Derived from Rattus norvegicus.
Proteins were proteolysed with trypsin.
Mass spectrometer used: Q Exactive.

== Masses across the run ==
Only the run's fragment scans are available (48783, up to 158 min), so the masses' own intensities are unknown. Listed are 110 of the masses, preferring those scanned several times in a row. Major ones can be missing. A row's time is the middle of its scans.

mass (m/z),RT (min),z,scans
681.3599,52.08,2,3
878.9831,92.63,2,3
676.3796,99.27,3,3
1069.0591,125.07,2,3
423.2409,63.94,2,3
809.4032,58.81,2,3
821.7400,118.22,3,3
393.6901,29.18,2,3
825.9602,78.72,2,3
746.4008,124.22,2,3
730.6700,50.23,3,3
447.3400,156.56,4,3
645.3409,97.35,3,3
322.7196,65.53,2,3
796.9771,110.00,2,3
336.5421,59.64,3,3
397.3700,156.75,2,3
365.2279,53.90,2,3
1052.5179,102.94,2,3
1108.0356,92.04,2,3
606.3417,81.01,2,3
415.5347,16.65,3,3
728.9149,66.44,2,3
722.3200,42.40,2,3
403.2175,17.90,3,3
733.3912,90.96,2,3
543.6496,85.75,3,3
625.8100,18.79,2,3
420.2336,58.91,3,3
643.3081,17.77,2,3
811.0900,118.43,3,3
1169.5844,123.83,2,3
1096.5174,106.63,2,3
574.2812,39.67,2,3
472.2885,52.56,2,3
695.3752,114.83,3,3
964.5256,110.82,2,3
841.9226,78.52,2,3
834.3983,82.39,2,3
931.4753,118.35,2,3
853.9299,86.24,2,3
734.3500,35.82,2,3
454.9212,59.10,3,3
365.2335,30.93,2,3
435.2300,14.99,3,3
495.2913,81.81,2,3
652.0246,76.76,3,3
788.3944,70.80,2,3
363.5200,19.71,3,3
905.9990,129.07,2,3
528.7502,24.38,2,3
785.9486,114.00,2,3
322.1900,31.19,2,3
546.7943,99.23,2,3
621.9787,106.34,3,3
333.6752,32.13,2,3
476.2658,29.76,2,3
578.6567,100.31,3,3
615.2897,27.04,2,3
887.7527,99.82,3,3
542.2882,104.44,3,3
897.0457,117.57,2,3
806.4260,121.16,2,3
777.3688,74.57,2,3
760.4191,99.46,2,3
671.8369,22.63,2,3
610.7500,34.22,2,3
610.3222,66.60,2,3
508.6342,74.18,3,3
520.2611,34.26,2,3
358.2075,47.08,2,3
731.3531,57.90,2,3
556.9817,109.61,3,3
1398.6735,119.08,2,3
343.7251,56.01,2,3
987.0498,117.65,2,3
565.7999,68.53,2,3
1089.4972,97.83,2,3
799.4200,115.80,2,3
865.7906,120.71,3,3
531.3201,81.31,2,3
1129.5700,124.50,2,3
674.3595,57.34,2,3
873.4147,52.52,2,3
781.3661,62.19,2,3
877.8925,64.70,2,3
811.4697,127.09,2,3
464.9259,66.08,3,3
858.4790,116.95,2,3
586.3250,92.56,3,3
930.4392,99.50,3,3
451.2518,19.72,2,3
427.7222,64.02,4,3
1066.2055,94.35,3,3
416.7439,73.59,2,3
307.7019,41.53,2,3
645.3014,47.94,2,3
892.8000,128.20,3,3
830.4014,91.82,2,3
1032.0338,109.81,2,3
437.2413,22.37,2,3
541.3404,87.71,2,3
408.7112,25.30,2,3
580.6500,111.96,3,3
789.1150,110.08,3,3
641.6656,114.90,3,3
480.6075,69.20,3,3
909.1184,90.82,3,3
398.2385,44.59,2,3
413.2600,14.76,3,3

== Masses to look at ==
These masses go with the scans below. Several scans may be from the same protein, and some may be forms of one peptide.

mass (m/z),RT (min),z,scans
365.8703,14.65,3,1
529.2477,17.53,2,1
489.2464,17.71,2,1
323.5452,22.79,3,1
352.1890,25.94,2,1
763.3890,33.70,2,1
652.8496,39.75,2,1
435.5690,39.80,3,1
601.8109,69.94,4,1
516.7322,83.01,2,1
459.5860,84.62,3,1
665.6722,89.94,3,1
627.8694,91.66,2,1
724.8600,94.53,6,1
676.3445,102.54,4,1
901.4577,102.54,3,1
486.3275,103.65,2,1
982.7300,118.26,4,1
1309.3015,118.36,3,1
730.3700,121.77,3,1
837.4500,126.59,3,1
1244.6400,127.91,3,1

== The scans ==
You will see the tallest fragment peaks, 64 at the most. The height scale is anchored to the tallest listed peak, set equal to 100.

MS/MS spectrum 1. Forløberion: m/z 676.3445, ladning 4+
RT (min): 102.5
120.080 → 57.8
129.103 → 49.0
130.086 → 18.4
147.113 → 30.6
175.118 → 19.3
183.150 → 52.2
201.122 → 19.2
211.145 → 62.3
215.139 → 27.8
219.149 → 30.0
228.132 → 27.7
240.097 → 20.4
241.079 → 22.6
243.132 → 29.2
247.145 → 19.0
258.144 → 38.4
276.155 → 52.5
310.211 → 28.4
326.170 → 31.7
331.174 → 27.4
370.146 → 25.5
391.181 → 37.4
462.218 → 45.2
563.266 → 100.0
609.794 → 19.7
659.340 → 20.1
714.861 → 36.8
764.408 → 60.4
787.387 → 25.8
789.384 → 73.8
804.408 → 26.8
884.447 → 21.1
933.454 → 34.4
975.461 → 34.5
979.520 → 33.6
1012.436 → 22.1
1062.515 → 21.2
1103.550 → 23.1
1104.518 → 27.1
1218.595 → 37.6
Candidate peptides:
1) SSRPVFDWKDPLVLEEQLTADEK [0.99]
Peaks accounted for: 147.113 -> y(1)+ | 276.155 -> y(2)+ | 391.181 -> y(3)+ | 462.218 -> y(4)+ | 563.266 -> y(5)+ | 804.408 -> y(7)+ | 933.454 -> y(8)+ | 1062.515 -> y(9)+ | 331.174 -> b(3)+ | 789.384 -> b(7)+ | 975.461 -> b(8)+ | 1103.550 -> b(9)+ | 1218.595 -> b(10)+ | 609.794 -> b(10)++ | 714.861 -> b(12)++ | 764.408 -> b(13)++ | 129.103 -> y(1)-H2O+ | 130.086 -> y(1)-NH3+ | 258.144 -> y(2)-H2O+ | 787.387 -> y(7)-NH3+ | 183.150 -> internal-PL-CO | 211.145 -> internal-PL | 215.139 -> internal-LT | 219.149 -> internal-VF-CO | 243.132 -> internal-LE | 247.145 -> internal-VF | 310.211 -> internal-PLV | 326.170 -> internal-DPL | 120.080 -> immonium F

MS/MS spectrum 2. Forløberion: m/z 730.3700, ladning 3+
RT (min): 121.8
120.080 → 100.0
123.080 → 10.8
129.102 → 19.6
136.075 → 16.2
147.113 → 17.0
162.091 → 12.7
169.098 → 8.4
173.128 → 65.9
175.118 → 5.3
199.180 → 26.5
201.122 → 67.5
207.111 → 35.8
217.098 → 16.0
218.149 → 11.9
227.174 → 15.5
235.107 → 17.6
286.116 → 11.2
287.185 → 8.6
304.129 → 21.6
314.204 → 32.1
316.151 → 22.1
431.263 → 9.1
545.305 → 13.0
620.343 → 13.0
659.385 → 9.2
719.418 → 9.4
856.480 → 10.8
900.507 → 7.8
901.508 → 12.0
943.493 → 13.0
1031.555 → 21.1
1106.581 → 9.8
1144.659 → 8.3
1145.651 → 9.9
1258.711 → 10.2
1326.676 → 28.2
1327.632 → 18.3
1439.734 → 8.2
Candidate peptides:
1) FSSLSDLIGYYSHVSC(cam)LLK [0.99]
Peaks accounted for: 147.113 -> y(1)+ | 620.343 -> y(5)+ | 719.418 -> y(6)+ | 856.480 -> y(7)+ | 943.493 -> y(8)+ | 1106.581 -> y(9)+ | 1326.676 -> y(11)+ | 1439.734 -> y(12)+ | 235.107 -> b(2)+ | 129.102 -> y(1)-H2O+ | 217.098 -> b(2)-H2O+ | 304.129 -> b(3)-H2O+ | 207.111 -> a(2)+ | 199.180 -> internal-LI-CO | 227.174 -> internal-LI | 316.151 -> internal-LSD | 120.080 -> immonium F | 136.075 -> immonium Y
Probably mixed in: TVLIMELINNVAK, charge 2, m/z 729.42; its peaks: 201.122 -> b(2)+ | 218.149 -> y(2)+ | 314.204 -> b(3)+ | 431.263 -> y(4)+ | 545.305 -> y(5)+ | 1031.555 -> y(9)+

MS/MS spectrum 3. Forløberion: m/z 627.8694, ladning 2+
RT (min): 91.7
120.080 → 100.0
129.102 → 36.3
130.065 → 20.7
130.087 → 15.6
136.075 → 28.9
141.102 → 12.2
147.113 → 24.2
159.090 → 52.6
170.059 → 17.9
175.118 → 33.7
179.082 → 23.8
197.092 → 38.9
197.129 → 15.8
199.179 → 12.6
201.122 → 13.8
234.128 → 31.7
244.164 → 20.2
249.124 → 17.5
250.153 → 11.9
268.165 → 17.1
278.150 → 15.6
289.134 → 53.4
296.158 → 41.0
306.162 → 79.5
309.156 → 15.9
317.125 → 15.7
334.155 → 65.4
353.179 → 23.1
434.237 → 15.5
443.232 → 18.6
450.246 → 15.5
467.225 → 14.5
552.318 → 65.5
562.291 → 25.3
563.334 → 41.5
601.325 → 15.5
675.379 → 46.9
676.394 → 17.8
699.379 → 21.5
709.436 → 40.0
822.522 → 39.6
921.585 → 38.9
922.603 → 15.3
Candidate peptides:
1) WFVLGVGHVIK [0.90]
Peaks accounted for: 147.113 -> y(1)+ | 709.436 -> y(7)+ | 822.522 -> y(8)+ | 921.585 -> y(9)+ | 334.155 -> b(2)+ | 129.102 -> y(1)-H2O+ | 130.087 -> y(1)-NH3+ | 306.162 -> a(2)+ | 120.080 -> immonium F | 159.090 -> immonium W

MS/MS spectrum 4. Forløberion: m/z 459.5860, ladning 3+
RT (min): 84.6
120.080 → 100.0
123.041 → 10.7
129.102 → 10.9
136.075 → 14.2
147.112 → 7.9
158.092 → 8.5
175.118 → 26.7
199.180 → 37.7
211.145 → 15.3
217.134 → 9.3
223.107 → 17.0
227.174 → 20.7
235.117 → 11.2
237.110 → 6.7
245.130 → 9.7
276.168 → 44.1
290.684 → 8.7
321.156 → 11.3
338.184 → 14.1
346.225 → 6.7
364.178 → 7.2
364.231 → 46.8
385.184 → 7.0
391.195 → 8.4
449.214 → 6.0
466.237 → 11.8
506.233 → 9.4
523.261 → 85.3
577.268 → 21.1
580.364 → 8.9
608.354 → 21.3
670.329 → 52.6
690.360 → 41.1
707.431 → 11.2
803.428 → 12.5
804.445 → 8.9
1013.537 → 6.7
Candidate peptides:
1) LLHPFVFGQYR [0.99]
Peaks accounted for: 175.118 -> y(1)+ | 338.184 -> y(2)+ | 466.237 -> y(3)+ | 523.261 -> y(4)+ | 670.329 -> y(5)+ | 1013.537 -> y(8)+ | 227.174 -> b(2)+ | 364.231 -> b(3)+ | 608.354 -> b(5)+ | 707.431 -> b(6)+ | 158.092 -> y(1)-NH3+ | 321.156 -> y(2)-NH3+ | 449.214 -> y(3)-NH3+ | 506.233 -> y(4)-NH3+ | 346.225 -> b(3)-H2O+ | 199.180 -> a(2)+ | 217.134 -> internal-PF-CO | 235.117 -> internal-HP | 245.130 -> internal-PF | 120.080 -> immonium F | 136.075 -> immonium Y

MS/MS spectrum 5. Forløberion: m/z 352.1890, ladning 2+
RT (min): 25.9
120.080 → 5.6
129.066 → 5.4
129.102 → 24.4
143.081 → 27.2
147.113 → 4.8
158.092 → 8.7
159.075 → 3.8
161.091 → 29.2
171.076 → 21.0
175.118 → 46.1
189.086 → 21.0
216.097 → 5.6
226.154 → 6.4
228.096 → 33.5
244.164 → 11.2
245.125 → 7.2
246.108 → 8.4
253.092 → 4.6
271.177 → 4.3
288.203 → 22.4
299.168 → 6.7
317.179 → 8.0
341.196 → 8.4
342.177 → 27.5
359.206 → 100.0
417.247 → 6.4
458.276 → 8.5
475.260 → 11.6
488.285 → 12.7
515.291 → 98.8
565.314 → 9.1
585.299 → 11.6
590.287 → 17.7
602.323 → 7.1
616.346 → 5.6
Candidate peptides:
1) STGVPSR [0.99]
Peaks accounted for: 175.118 -> y(1)+ | 359.206 -> y(3)+ | 458.276 -> y(4)+ | 515.291 -> y(5)+ | 616.346 -> y(6)+ | 189.086 -> b(2)+ | 246.108 -> b(3)+ | 158.092 -> y(1)-NH3+ | 245.125 -> y(2)-NH3+ | 341.196 -> y(3)-H2O+ | 342.177 -> y(3)-NH3+ | 171.076 -> b(2)-H2O+ | 228.096 -> b(3)-H2O+ | 161.091 -> a(2)+ | 159.075 -> internal-TG

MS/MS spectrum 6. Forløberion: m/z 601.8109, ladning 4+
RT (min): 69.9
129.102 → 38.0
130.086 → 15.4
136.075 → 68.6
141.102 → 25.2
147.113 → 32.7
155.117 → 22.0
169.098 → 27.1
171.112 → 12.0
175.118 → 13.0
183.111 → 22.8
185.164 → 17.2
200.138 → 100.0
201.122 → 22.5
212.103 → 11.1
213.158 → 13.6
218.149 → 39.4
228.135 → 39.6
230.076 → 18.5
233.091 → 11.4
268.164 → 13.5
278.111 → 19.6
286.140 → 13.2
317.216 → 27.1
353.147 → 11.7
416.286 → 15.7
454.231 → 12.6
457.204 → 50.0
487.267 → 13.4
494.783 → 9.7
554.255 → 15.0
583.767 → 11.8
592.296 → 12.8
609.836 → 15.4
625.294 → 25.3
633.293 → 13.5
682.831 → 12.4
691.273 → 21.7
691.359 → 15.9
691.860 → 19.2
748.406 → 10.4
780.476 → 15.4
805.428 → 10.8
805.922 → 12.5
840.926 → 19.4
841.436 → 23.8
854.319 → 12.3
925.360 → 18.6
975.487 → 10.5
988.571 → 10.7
Candidate peptides:
1) NIDNPAVADIYTEHAHQVVVAK [0.99]
Peaks accounted for: 147.113 -> y(1)+ | 218.149 -> y(2)+ | 317.216 -> y(3)+ | 416.286 -> y(4)+ | 780.476 -> y(7)+ | 988.571 -> y(9)+ | 494.783 -> y(9)++ | 609.836 -> y(11)++ | 691.359 -> y(12)++ | 805.428 -> y(14)++ | 840.926 -> y(15)++ | 228.135 -> b(2)+ | 457.204 -> b(4)+ | 554.255 -> b(5)+ | 625.294 -> b(6)+ | 129.102 -> y(1)-H2O+ | 130.086 -> y(1)-NH3+ | 201.122 -> y(2)-NH3+ | 200.138 -> a(2)+ | 141.102 -> internal-PA-CO | 169.098 -> internal-PA | 171.112 -> internal-AV | 212.103 -> internal-NP | 230.076 -> internal-DN | 268.164 -> internal-PAV | 286.140 -> internal-VAD | 454.231 -> internal-PAVAD | 136.075 -> immonium Y | 691.860 -> y(12)++ isotope

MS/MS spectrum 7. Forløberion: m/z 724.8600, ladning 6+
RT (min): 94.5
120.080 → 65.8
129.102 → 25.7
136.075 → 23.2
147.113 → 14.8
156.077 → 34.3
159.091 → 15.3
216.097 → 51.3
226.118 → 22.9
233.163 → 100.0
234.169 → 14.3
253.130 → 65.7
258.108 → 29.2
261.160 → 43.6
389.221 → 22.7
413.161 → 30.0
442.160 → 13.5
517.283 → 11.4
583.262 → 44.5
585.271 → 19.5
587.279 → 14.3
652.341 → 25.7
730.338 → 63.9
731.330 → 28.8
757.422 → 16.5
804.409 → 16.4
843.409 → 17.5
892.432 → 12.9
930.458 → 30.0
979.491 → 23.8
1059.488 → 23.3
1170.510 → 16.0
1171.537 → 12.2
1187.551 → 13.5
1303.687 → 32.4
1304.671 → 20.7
Candidate peptides: none found

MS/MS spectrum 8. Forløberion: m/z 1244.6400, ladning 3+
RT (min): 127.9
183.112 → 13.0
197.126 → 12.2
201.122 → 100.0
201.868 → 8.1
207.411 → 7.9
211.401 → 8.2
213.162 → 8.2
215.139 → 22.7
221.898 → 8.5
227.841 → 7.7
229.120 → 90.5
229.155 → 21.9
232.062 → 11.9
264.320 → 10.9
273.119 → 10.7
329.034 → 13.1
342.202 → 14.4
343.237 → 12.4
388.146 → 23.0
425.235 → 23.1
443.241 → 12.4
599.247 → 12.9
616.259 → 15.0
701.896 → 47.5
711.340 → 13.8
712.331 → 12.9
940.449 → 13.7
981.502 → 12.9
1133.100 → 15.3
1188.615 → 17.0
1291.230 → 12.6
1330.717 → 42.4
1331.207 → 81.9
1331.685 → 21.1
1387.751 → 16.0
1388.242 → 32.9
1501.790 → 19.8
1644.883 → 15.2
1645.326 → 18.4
Candidate peptides:
1) EVLTGNDEVIGQ(deam)VLSTLESEDVPYTAALTAVRPSR picked at isotope +1 [0.50]
2) EVLTGNDEVIGQVLSTLESEDVPYTAALTAVRPSR picked at isotope +2 [0.10]
A deamidated peptide is hard to tell from a heavier isotope of the unmodified one.
Peaks accounted for (best match): 701.896 -> y(13)++ | 981.502 -> y(18)++ | 1188.615 -> y(22)++ | 1331.207 -> y(25)++ | 1387.751 -> y(26)++ | 1501.790 -> y(28)++ | 229.120 -> b(2)+ | 342.202 -> b(3)+ | 425.235 -> b(4)-H2O+ | 711.340 -> b(7)-H2O+ | 201.122 -> a(2)+ | 213.162 -> internal-VL | 215.139 -> internal-LT | 273.119 -> internal-TGN | 388.146 -> internal-TGND | 1388.242 -> y(26)++ isotope

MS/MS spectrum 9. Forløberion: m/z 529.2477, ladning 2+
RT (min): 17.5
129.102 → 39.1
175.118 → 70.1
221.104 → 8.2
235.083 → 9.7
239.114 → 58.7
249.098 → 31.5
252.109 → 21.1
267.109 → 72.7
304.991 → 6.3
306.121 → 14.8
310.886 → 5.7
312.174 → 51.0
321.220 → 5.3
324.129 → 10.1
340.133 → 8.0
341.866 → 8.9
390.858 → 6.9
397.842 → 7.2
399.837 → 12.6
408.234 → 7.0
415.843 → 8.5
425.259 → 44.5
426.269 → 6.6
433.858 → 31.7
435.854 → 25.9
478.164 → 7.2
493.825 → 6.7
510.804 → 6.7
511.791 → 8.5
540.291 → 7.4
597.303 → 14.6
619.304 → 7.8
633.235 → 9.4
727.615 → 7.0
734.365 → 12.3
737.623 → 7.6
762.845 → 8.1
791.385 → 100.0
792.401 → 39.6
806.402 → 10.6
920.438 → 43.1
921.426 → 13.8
Candidate peptides:
1) NHHELDHR [0.90]
Peaks accounted for: 175.118 -> y(1)+ | 312.174 -> y(2)+ | 540.291 -> y(4)+ | 806.402 -> y(6)+ | 252.109 -> b(2)+ | 235.083 -> b(2)-NH3+

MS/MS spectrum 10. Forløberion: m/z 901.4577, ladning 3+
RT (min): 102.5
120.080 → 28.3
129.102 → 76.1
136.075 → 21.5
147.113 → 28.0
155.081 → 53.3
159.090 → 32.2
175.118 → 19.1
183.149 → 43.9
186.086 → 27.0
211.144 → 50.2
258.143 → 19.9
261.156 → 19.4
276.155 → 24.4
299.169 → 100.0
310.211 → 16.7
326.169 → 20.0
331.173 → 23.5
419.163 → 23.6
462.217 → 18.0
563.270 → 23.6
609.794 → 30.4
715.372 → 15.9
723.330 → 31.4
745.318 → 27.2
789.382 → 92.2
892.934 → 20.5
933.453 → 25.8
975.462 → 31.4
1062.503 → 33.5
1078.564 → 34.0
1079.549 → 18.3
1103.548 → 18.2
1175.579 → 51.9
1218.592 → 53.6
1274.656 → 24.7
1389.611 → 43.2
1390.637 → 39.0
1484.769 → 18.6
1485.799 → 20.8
Same neutral mass as scan 1, in a different charge state and at about the same time. Recurring here: scan 1's b(10)+, b(10)++, y(1)+, y(2)+, y(4)+, y(5)+, y(8)+ and y(9)+.
Candidate peptides:
1) SSRPVFDWKDPLVLEEQLTADEK [0.99]
Peaks accounted for: 147.113 -> y(1)+ | 276.155 -> y(2)+ | 462.217 -> y(4)+ | 563.270 -> y(5)+ | 933.453 -> y(8)+ | 1062.503 -> y(9)+ | 1175.579 -> y(10)+ | 1274.656 -> y(11)+ | 1484.769 -> y(13)+ | 331.173 -> b(3)+ | 789.382 -> b(7)+ | 975.462 -> b(8)+ | 1103.548 -> b(9)+ | 1218.592 -> b(10)+ | 609.794 -> b(10)++ | 129.102 -> y(1)-H2O+ | 258.143 -> y(2)-H2O+ | 1079.549 -> y(18)-H2O++ | 183.149 -> internal-PL-CO | 211.144 -> internal-PL | 310.211 -> internal-PLV | 326.169 -> internal-DPL | 120.080 -> immonium F | 159.090 -> immonium W

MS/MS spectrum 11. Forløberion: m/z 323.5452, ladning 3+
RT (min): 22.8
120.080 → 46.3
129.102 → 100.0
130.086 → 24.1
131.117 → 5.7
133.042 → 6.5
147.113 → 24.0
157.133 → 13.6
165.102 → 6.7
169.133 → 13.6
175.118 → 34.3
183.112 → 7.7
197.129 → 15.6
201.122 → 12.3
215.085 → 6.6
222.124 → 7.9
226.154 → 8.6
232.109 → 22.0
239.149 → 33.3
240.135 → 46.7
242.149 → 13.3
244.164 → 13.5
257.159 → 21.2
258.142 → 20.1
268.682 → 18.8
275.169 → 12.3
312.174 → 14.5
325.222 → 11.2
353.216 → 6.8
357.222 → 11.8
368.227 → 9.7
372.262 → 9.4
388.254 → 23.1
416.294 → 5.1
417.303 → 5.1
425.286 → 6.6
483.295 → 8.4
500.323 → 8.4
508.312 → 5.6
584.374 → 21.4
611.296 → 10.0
Candidate peptides:
1) KQKPVLQK [0.99]
Peaks accounted for: 147.113 -> y(1)+ | 275.169 -> y(2)+ | 388.254 -> y(3)+ | 244.164 -> y(4)++ | 584.374 -> y(5)+ | 257.159 -> b(2)+ | 129.102 -> y(1)-H2O+ | 130.086 -> y(1)-NH3+ | 258.142 -> y(2)-NH3+ | 239.149 -> b(2)-H2O+ | 240.135 -> b(2)-NH3+ | 120.080 -> b(2)-H2O++ | 368.227 -> b(3)-NH3+ | 169.133 -> internal-PV-CO | 197.129 -> internal-PV | 226.154 -> internal-KP | 242.149 -> internal-LQ | 325.222 -> internal-KPV

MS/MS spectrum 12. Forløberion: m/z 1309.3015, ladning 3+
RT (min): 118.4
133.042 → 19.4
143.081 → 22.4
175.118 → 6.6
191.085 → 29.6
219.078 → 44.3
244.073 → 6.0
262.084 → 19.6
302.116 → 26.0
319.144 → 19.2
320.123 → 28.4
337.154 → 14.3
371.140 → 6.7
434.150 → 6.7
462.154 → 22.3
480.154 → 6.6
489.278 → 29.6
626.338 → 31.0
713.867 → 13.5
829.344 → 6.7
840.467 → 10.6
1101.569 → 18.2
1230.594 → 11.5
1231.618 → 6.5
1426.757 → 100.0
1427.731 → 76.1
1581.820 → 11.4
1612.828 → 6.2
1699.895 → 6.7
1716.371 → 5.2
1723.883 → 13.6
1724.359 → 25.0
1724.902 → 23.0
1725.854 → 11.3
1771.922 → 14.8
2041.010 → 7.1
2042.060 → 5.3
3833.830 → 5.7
Candidate peptides:
1) SMTC(cam)PSTGLEEDILTHIGNVASSVPVENFTIHGGLSR [0.90]
Peaks accounted for: 175.118 -> y(1)+ | 489.278 -> y(5)+ | 626.338 -> y(6)+ | 840.467 -> y(8)+ | 1101.569 -> y(10)+ | 1230.594 -> y(11)+ | 1426.757 -> y(13)+ | 713.867 -> y(13)++ | 1612.828 -> y(15)+ | 1699.895 -> y(16)+ | 2041.010 -> y(20)+ | 1723.883 -> y(33)++ | 219.078 -> b(2)+ | 320.123 -> b(3)+ | 480.154 -> b(4)+ | 302.116 -> b(3)-H2O+ | 462.154 -> b(4)-H2O+ | 191.085 -> a(2)+ | 244.073 -> internal-TC(cam)-H2O | 262.084 -> internal-TC(cam) | 133.042 -> immonium C(cam)

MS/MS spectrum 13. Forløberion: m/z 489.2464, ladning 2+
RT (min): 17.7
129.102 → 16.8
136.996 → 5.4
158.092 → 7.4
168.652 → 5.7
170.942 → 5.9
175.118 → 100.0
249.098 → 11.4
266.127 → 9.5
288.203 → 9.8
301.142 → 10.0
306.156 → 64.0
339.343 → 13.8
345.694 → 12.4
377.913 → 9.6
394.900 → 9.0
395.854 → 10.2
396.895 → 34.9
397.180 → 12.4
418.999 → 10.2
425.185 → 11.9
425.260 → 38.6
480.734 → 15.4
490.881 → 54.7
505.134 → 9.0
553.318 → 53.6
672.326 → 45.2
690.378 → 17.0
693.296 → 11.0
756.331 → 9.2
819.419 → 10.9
Candidate peptides:
1) ASEHQHIR [0.99]
Peaks accounted for: 175.118 -> y(1)+ | 288.203 -> y(2)+ | 425.260 -> y(3)+ | 553.318 -> y(4)+ | 690.378 -> y(5)+ | 345.694 -> y(5)++ | 819.419 -> y(6)+ | 425.185 -> b(4)+ | 158.092 -> y(1)-NH3+ | 397.180 -> a(4)+ | 480.734 -> p-NH3++

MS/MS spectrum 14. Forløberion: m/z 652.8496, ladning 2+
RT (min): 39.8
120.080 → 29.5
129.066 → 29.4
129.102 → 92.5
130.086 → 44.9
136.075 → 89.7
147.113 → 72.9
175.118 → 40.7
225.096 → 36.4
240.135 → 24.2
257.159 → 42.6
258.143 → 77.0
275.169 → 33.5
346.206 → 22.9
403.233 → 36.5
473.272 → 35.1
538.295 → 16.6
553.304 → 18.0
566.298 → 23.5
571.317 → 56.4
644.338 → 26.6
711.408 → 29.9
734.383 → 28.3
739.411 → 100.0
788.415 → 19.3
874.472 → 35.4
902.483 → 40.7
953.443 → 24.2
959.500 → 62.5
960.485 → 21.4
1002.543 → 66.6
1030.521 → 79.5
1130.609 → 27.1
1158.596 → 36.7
Candidate peptides:
1) RAEITPAYGAQK [0.99]
Peaks accounted for: 147.113 -> y(1)+ | 275.169 -> y(2)+ | 346.206 -> y(3)+ | 403.233 -> y(4)+ | 566.298 -> y(5)+ | 734.383 -> y(7)+ | 571.317 -> b(5)+ | 739.411 -> b(7)+ | 902.483 -> b(8)+ | 959.500 -> b(9)+ | 1030.521 -> b(10)+ | 1158.596 -> b(11)+ | 129.102 -> y(1)-H2O+ | 130.086 -> y(1)-NH3+ | 257.159 -> y(2)-H2O+ | 258.143 -> y(2)-NH3+ | 553.304 -> b(5)-H2O+ | 1002.543 -> a(10)+ | 644.338 -> p-NH3++ | 129.066 -> internal-GA | 136.075 -> immonium Y

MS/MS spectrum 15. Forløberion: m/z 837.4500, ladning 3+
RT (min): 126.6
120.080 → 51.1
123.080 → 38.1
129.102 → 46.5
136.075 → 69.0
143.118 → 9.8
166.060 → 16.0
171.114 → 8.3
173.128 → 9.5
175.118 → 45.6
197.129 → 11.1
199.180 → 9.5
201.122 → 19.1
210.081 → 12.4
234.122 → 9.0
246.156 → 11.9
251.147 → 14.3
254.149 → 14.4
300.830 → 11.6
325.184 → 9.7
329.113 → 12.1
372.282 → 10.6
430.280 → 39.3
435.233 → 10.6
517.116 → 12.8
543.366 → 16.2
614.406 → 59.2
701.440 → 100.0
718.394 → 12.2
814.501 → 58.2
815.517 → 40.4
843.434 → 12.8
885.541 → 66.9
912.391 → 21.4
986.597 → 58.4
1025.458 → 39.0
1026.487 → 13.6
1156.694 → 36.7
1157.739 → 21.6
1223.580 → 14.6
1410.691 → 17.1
Candidate peptides:
1) IHSTYM(ox)YLAGSIGLTALSALALAR picked at isotope +1 [0.99]
Peaks accounted for: 175.118 -> y(1)+ | 246.156 -> y(2)+ | 430.280 -> y(4)+ | 543.366 -> y(5)+ | 614.406 -> y(6)+ | 701.440 -> y(7)+ | 814.501 -> y(8)+ | 885.541 -> y(9)+ | 986.597 -> y(10)+ | 1156.694 -> y(12)+ | 251.147 -> b(2)+ | 912.391 -> b(7)+ | 1025.458 -> b(8)+ | 1410.691 -> b(13)+ | 143.118 -> internal-IG-CO | 171.114 -> internal-IG | 173.128 -> internal-SI-CO | 201.122 -> internal-SI | 136.075 -> immonium Y

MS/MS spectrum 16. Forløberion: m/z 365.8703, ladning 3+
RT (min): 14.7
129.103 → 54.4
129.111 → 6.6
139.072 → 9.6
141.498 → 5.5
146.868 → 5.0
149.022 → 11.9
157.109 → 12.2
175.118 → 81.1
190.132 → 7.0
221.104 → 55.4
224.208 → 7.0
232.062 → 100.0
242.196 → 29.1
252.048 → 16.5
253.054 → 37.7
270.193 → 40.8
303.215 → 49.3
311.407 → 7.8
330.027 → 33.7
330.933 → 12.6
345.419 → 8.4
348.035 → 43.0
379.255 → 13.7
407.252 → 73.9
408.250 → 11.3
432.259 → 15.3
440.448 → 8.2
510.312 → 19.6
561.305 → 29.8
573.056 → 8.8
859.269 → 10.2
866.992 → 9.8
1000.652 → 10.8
Candidate peptides:
1) RIHQEEKR [0.99]
Peaks accounted for: 175.118 -> y(1)+ | 303.215 -> y(2)+ | 432.259 -> y(3)+ | 561.305 -> y(4)+ | 270.193 -> b(2)+ | 407.252 -> b(3)+ | 157.109 -> y(1)-H2O+ | 242.196 -> a(2)+ | 379.255 -> a(3)+

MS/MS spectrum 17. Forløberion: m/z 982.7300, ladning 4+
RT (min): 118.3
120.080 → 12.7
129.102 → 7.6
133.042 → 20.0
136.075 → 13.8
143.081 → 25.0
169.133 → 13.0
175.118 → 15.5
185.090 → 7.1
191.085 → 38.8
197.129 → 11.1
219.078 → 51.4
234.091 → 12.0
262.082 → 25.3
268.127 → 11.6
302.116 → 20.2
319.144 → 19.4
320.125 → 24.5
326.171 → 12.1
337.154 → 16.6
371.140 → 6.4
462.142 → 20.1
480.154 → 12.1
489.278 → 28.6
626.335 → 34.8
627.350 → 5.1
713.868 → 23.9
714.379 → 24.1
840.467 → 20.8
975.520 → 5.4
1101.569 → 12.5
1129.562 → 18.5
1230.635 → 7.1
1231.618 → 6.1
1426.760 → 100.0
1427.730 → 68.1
Candidate peptides:
1) SMTC(cam)PSTGLEEDILTHIGNVASSVPVENFTIHGGLSR picked at isotope +2 [0.75]
2) SMTC(cam)PSTGLEEDILTHIGN(deam)VASSVPVENFTIHGGLSR picked at isotope +1 [0.10]
A deamidated peptide is hard to tell from a heavier isotope of the unmodified one.
Peaks accounted for (best match): 175.118 -> y(1)+ | 489.278 -> y(5)+ | 626.335 -> y(6)+ | 840.467 -> y(8)+ | 1101.569 -> y(10)+ | 1230.635 -> y(11)+ | 1426.760 -> y(13)+ | 713.868 -> y(13)++ | 219.078 -> b(2)+ | 320.125 -> b(3)+ | 480.154 -> b(4)+ | 302.116 -> b(3)-H2O+ | 462.142 -> b(4)-H2O+ | 191.085 -> a(2)+ | 169.133 -> internal-VP-CO | 185.090 -> internal-PS | 197.129 -> internal-VP | 234.091 -> internal-TC(cam)-CO | 262.082 -> internal-TC(cam) | 326.171 -> internal-PVE | 120.080 -> immonium F | 133.042 -> immonium C(cam)

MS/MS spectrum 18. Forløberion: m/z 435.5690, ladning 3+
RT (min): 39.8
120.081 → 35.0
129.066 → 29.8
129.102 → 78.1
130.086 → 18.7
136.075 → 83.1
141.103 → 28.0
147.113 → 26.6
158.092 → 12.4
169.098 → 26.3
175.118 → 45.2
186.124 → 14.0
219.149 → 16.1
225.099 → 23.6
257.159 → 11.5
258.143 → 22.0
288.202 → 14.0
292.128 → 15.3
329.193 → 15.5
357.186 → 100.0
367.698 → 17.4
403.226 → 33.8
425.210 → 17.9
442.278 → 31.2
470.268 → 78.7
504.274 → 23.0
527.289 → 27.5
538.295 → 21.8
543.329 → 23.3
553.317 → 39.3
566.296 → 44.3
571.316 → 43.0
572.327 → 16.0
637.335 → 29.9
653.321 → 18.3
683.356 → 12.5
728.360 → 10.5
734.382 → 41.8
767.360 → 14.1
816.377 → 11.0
Same neutral mass as scan 14, in a different charge state and at about the same time. Shared peaks include scan 14's b(5)+, y(1)+, y(4)+, y(5)+ and y(7)+.
Candidate peptides:
1) RAEITPAYGAQK [0.99]
Peaks accounted for: 147.113 -> y(1)+ | 403.226 -> y(4)+ | 566.296 -> y(5)+ | 637.335 -> y(6)+ | 734.382 -> y(7)+ | 367.698 -> y(7)++ | 357.186 -> b(3)+ | 470.268 -> b(4)+ | 571.316 -> b(5)+ | 129.102 -> y(1)-H2O+ | 130.086 -> y(1)-NH3+ | 257.159 -> y(2)-H2O+ | 258.143 -> y(2)-NH3+ | 553.317 -> b(5)-H2O+ | 329.193 -> a(3)+ | 442.278 -> a(4)+ | 129.066 -> internal-GA | 141.103 -> internal-PA-CO | 169.098 -> internal-PA | 292.128 -> internal-AYG | 136.075 -> immonium Y

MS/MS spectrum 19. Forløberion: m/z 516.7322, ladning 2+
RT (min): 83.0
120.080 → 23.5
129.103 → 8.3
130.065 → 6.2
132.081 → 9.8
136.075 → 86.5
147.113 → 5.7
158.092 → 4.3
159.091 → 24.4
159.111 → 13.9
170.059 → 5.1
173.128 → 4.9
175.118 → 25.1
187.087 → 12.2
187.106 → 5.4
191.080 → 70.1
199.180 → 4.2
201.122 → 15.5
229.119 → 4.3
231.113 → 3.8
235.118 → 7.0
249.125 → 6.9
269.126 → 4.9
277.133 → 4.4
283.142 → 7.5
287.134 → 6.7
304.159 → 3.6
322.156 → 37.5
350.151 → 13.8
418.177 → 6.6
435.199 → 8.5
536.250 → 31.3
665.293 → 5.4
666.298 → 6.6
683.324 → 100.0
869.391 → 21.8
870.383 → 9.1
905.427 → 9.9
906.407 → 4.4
Candidate peptides:
1) YWFTMER [0.99]
Peaks accounted for: 175.118 -> y(1)+ | 304.159 -> y(2)+ | 435.199 -> y(3)+ | 536.250 -> y(4)+ | 683.324 -> y(5)+ | 869.391 -> y(6)+ | 350.151 -> b(2)+ | 158.092 -> y(1)-NH3+ | 287.134 -> y(2)-NH3+ | 418.177 -> y(3)-NH3+ | 665.293 -> y(5)-H2O+ | 666.298 -> y(5)-NH3+ | 322.156 -> a(2)+ | 120.080 -> immonium F | 136.075 -> immonium Y | 159.091 -> immonium W

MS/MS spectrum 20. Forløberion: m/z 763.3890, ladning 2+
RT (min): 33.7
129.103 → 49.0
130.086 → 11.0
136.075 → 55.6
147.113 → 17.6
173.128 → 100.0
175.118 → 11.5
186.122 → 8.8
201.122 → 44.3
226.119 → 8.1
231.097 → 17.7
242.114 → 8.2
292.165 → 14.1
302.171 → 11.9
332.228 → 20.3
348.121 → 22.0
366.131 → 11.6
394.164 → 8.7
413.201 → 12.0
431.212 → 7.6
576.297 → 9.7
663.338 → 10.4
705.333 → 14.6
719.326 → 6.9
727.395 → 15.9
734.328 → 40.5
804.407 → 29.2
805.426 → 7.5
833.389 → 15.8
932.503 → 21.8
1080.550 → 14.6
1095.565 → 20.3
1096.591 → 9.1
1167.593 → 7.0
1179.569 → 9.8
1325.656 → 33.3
Candidate peptides:
1) TVTEYKVEEDGKK [0.99]
Peaks accounted for: 147.113 -> y(1)+ | 332.228 -> y(3)+ | 576.297 -> y(5)+ | 705.333 -> y(6)+ | 804.407 -> y(7)+ | 932.503 -> y(8)+ | 1095.565 -> y(9)+ | 1325.656 -> y(11)+ | 201.122 -> b(2)+ | 302.171 -> b(3)+ | 431.212 -> b(4)+ | 129.103 -> y(1)-H2O+ | 130.086 -> y(1)-NH3+ | 413.201 -> b(4)-H2O+ | 173.128 -> a(2)+ | 186.122 -> internal-GK | 231.097 -> internal-TE | 292.165 -> internal-YK | 136.075 -> immonium Y

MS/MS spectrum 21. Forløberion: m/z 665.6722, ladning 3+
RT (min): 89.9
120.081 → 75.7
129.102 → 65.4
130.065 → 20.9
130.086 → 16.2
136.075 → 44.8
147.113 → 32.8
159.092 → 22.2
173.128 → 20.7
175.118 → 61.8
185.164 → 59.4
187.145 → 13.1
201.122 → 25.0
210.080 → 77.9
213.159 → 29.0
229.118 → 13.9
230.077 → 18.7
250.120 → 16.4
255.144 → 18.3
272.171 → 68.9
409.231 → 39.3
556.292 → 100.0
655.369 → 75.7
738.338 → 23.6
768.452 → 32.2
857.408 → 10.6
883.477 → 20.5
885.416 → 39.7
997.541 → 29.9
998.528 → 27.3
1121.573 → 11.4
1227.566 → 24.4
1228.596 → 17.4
Candidate peptides:
1) VLEGHSDFINDLVFHPR [0.99]
Peaks accounted for: 175.118 -> y(1)+ | 272.171 -> y(2)+ | 409.231 -> y(3)+ | 556.292 -> y(4)+ | 655.369 -> y(5)+ | 768.452 -> y(6)+ | 883.477 -> y(7)+ | 997.541 -> y(8)+ | 213.159 -> b(2)+ | 738.338 -> b(7)+ | 885.416 -> b(8)+ | 1227.566 -> b(11)+ | 255.144 -> y(2)-NH3+ | 185.164 -> a(2)+ | 201.122 -> internal-DL-CO | 229.118 -> internal-DL | 230.077 -> internal-ND | 120.081 -> immonium F

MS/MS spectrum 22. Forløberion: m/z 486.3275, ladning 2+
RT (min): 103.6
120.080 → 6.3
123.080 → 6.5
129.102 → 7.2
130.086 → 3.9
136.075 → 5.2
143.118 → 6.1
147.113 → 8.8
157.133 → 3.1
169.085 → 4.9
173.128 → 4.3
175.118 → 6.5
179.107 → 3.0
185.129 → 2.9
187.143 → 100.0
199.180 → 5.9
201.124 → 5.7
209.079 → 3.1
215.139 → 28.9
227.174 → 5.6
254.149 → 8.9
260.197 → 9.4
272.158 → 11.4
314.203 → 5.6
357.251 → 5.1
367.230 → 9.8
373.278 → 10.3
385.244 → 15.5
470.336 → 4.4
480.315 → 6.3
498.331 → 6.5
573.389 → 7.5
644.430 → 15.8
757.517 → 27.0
Candidate peptides:
1) TLLASILLK [0.99]
Peaks accounted for: 147.113 -> y(1)+ | 260.197 -> y(2)+ | 373.278 -> y(3)+ | 573.389 -> y(5)+ | 644.430 -> y(6)+ | 757.517 -> y(7)+ | 215.139 -> b(2)+ | 129.102 -> y(1)-H2O+ | 130.086 -> y(1)-NH3+ | 314.203 -> y(6)-NH3++ | 187.143 -> a(2)+ | 157.133 -> internal-LA-CO | 173.128 -> internal-SI-CO | 185.129 -> internal-LA | 199.180 -> internal-LL-CO | 201.124 -> internal-SI | 227.174 -> internal-LL | 254.149 -> internal-LAS-H2O | 272.158 -> internal-LAS | 385.244 -> internal-LLAS

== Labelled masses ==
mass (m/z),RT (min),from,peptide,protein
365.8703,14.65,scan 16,RIHQEEKR,Septin8
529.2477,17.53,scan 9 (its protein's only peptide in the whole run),NHHELDHR,Tle3 (rests on one peptide)
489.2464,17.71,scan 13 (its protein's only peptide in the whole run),ASEHQHIR,Galt (rests on one peptide)
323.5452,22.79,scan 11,KQKPVLQK,Ogdh
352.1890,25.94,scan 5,STGVPSR,Ptbp1
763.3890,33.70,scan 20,TVTEYKVEEDGKK,Eif3g
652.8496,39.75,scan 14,RAEITPAYGAQK,Ghitm
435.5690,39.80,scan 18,RAEITPAYGAQK,Ghitm
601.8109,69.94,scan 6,NIDNPAVADIYTEHAHQVVVAK,Wdr1
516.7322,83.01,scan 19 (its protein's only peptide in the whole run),YWFTMER,Atp6ap1 (rests on one peptide)
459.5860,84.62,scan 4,LLHPFVFGQYR,Dennd10
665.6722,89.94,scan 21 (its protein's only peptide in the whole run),VLEGHSDFINDLVFHPR,Nup37 (rests on one peptide)
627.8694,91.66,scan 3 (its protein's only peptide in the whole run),WFVLGVGHVIK,Fkbp7 (rests on one peptide)
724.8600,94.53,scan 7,not assigned,-
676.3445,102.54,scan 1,SSRPVFDWKDPLVLEEQLTADEK,Gcdh
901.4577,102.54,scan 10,SSRPVFDWKDPLVLEEQLTADEK,Gcdh
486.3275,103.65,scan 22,TLLASILLK,Rasa1
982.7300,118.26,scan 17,SMTC(cam)PSTGLEEDILTHIGNVASSVPVENFTIHGGLSR picked at isotope +2 (uncertain),Ogdh
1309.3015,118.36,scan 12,SMTC(cam)PSTGLEEDILTHIGNVASSVPVENFTIHGGLSR,Ogdh
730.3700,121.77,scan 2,FSSLSDLIGYYSHVSC(cam)LLK,Rasa1
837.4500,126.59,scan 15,IHSTYM(ox)YLAGSIGLTALSALALAR picked at isotope +1,Ghitm
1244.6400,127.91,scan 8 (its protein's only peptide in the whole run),EVLTGNDEVIGQ(deam)VLSTLESEDVPYTAALTAVRPSR picked at isotope +1 (only a guess),"Atp6ap1, if the peptide is right (rests on one peptide)"

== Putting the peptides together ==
- Scans 2 and 22: 2 peptides of Ras GTPase-activating protein 1 (Rasa1, P50904). These scans cover residues 237-255 and 741-749 of its 1038 residues.
- Scans 11, 12 and 17: 2 peptides of 2-oxoglutarate dehydrogenase complex component E1 (Ogdh, Q5XI78). These scans cover residues 532-539 and 601-637 of its 1023 residues.
- Scans 14, 15 and 18: 2 peptides of Growth hormone-inducible transmembrane protein (Ghitm, Q5XIA8). These scans cover residues 125-148 and 302-313 of its 346 residues.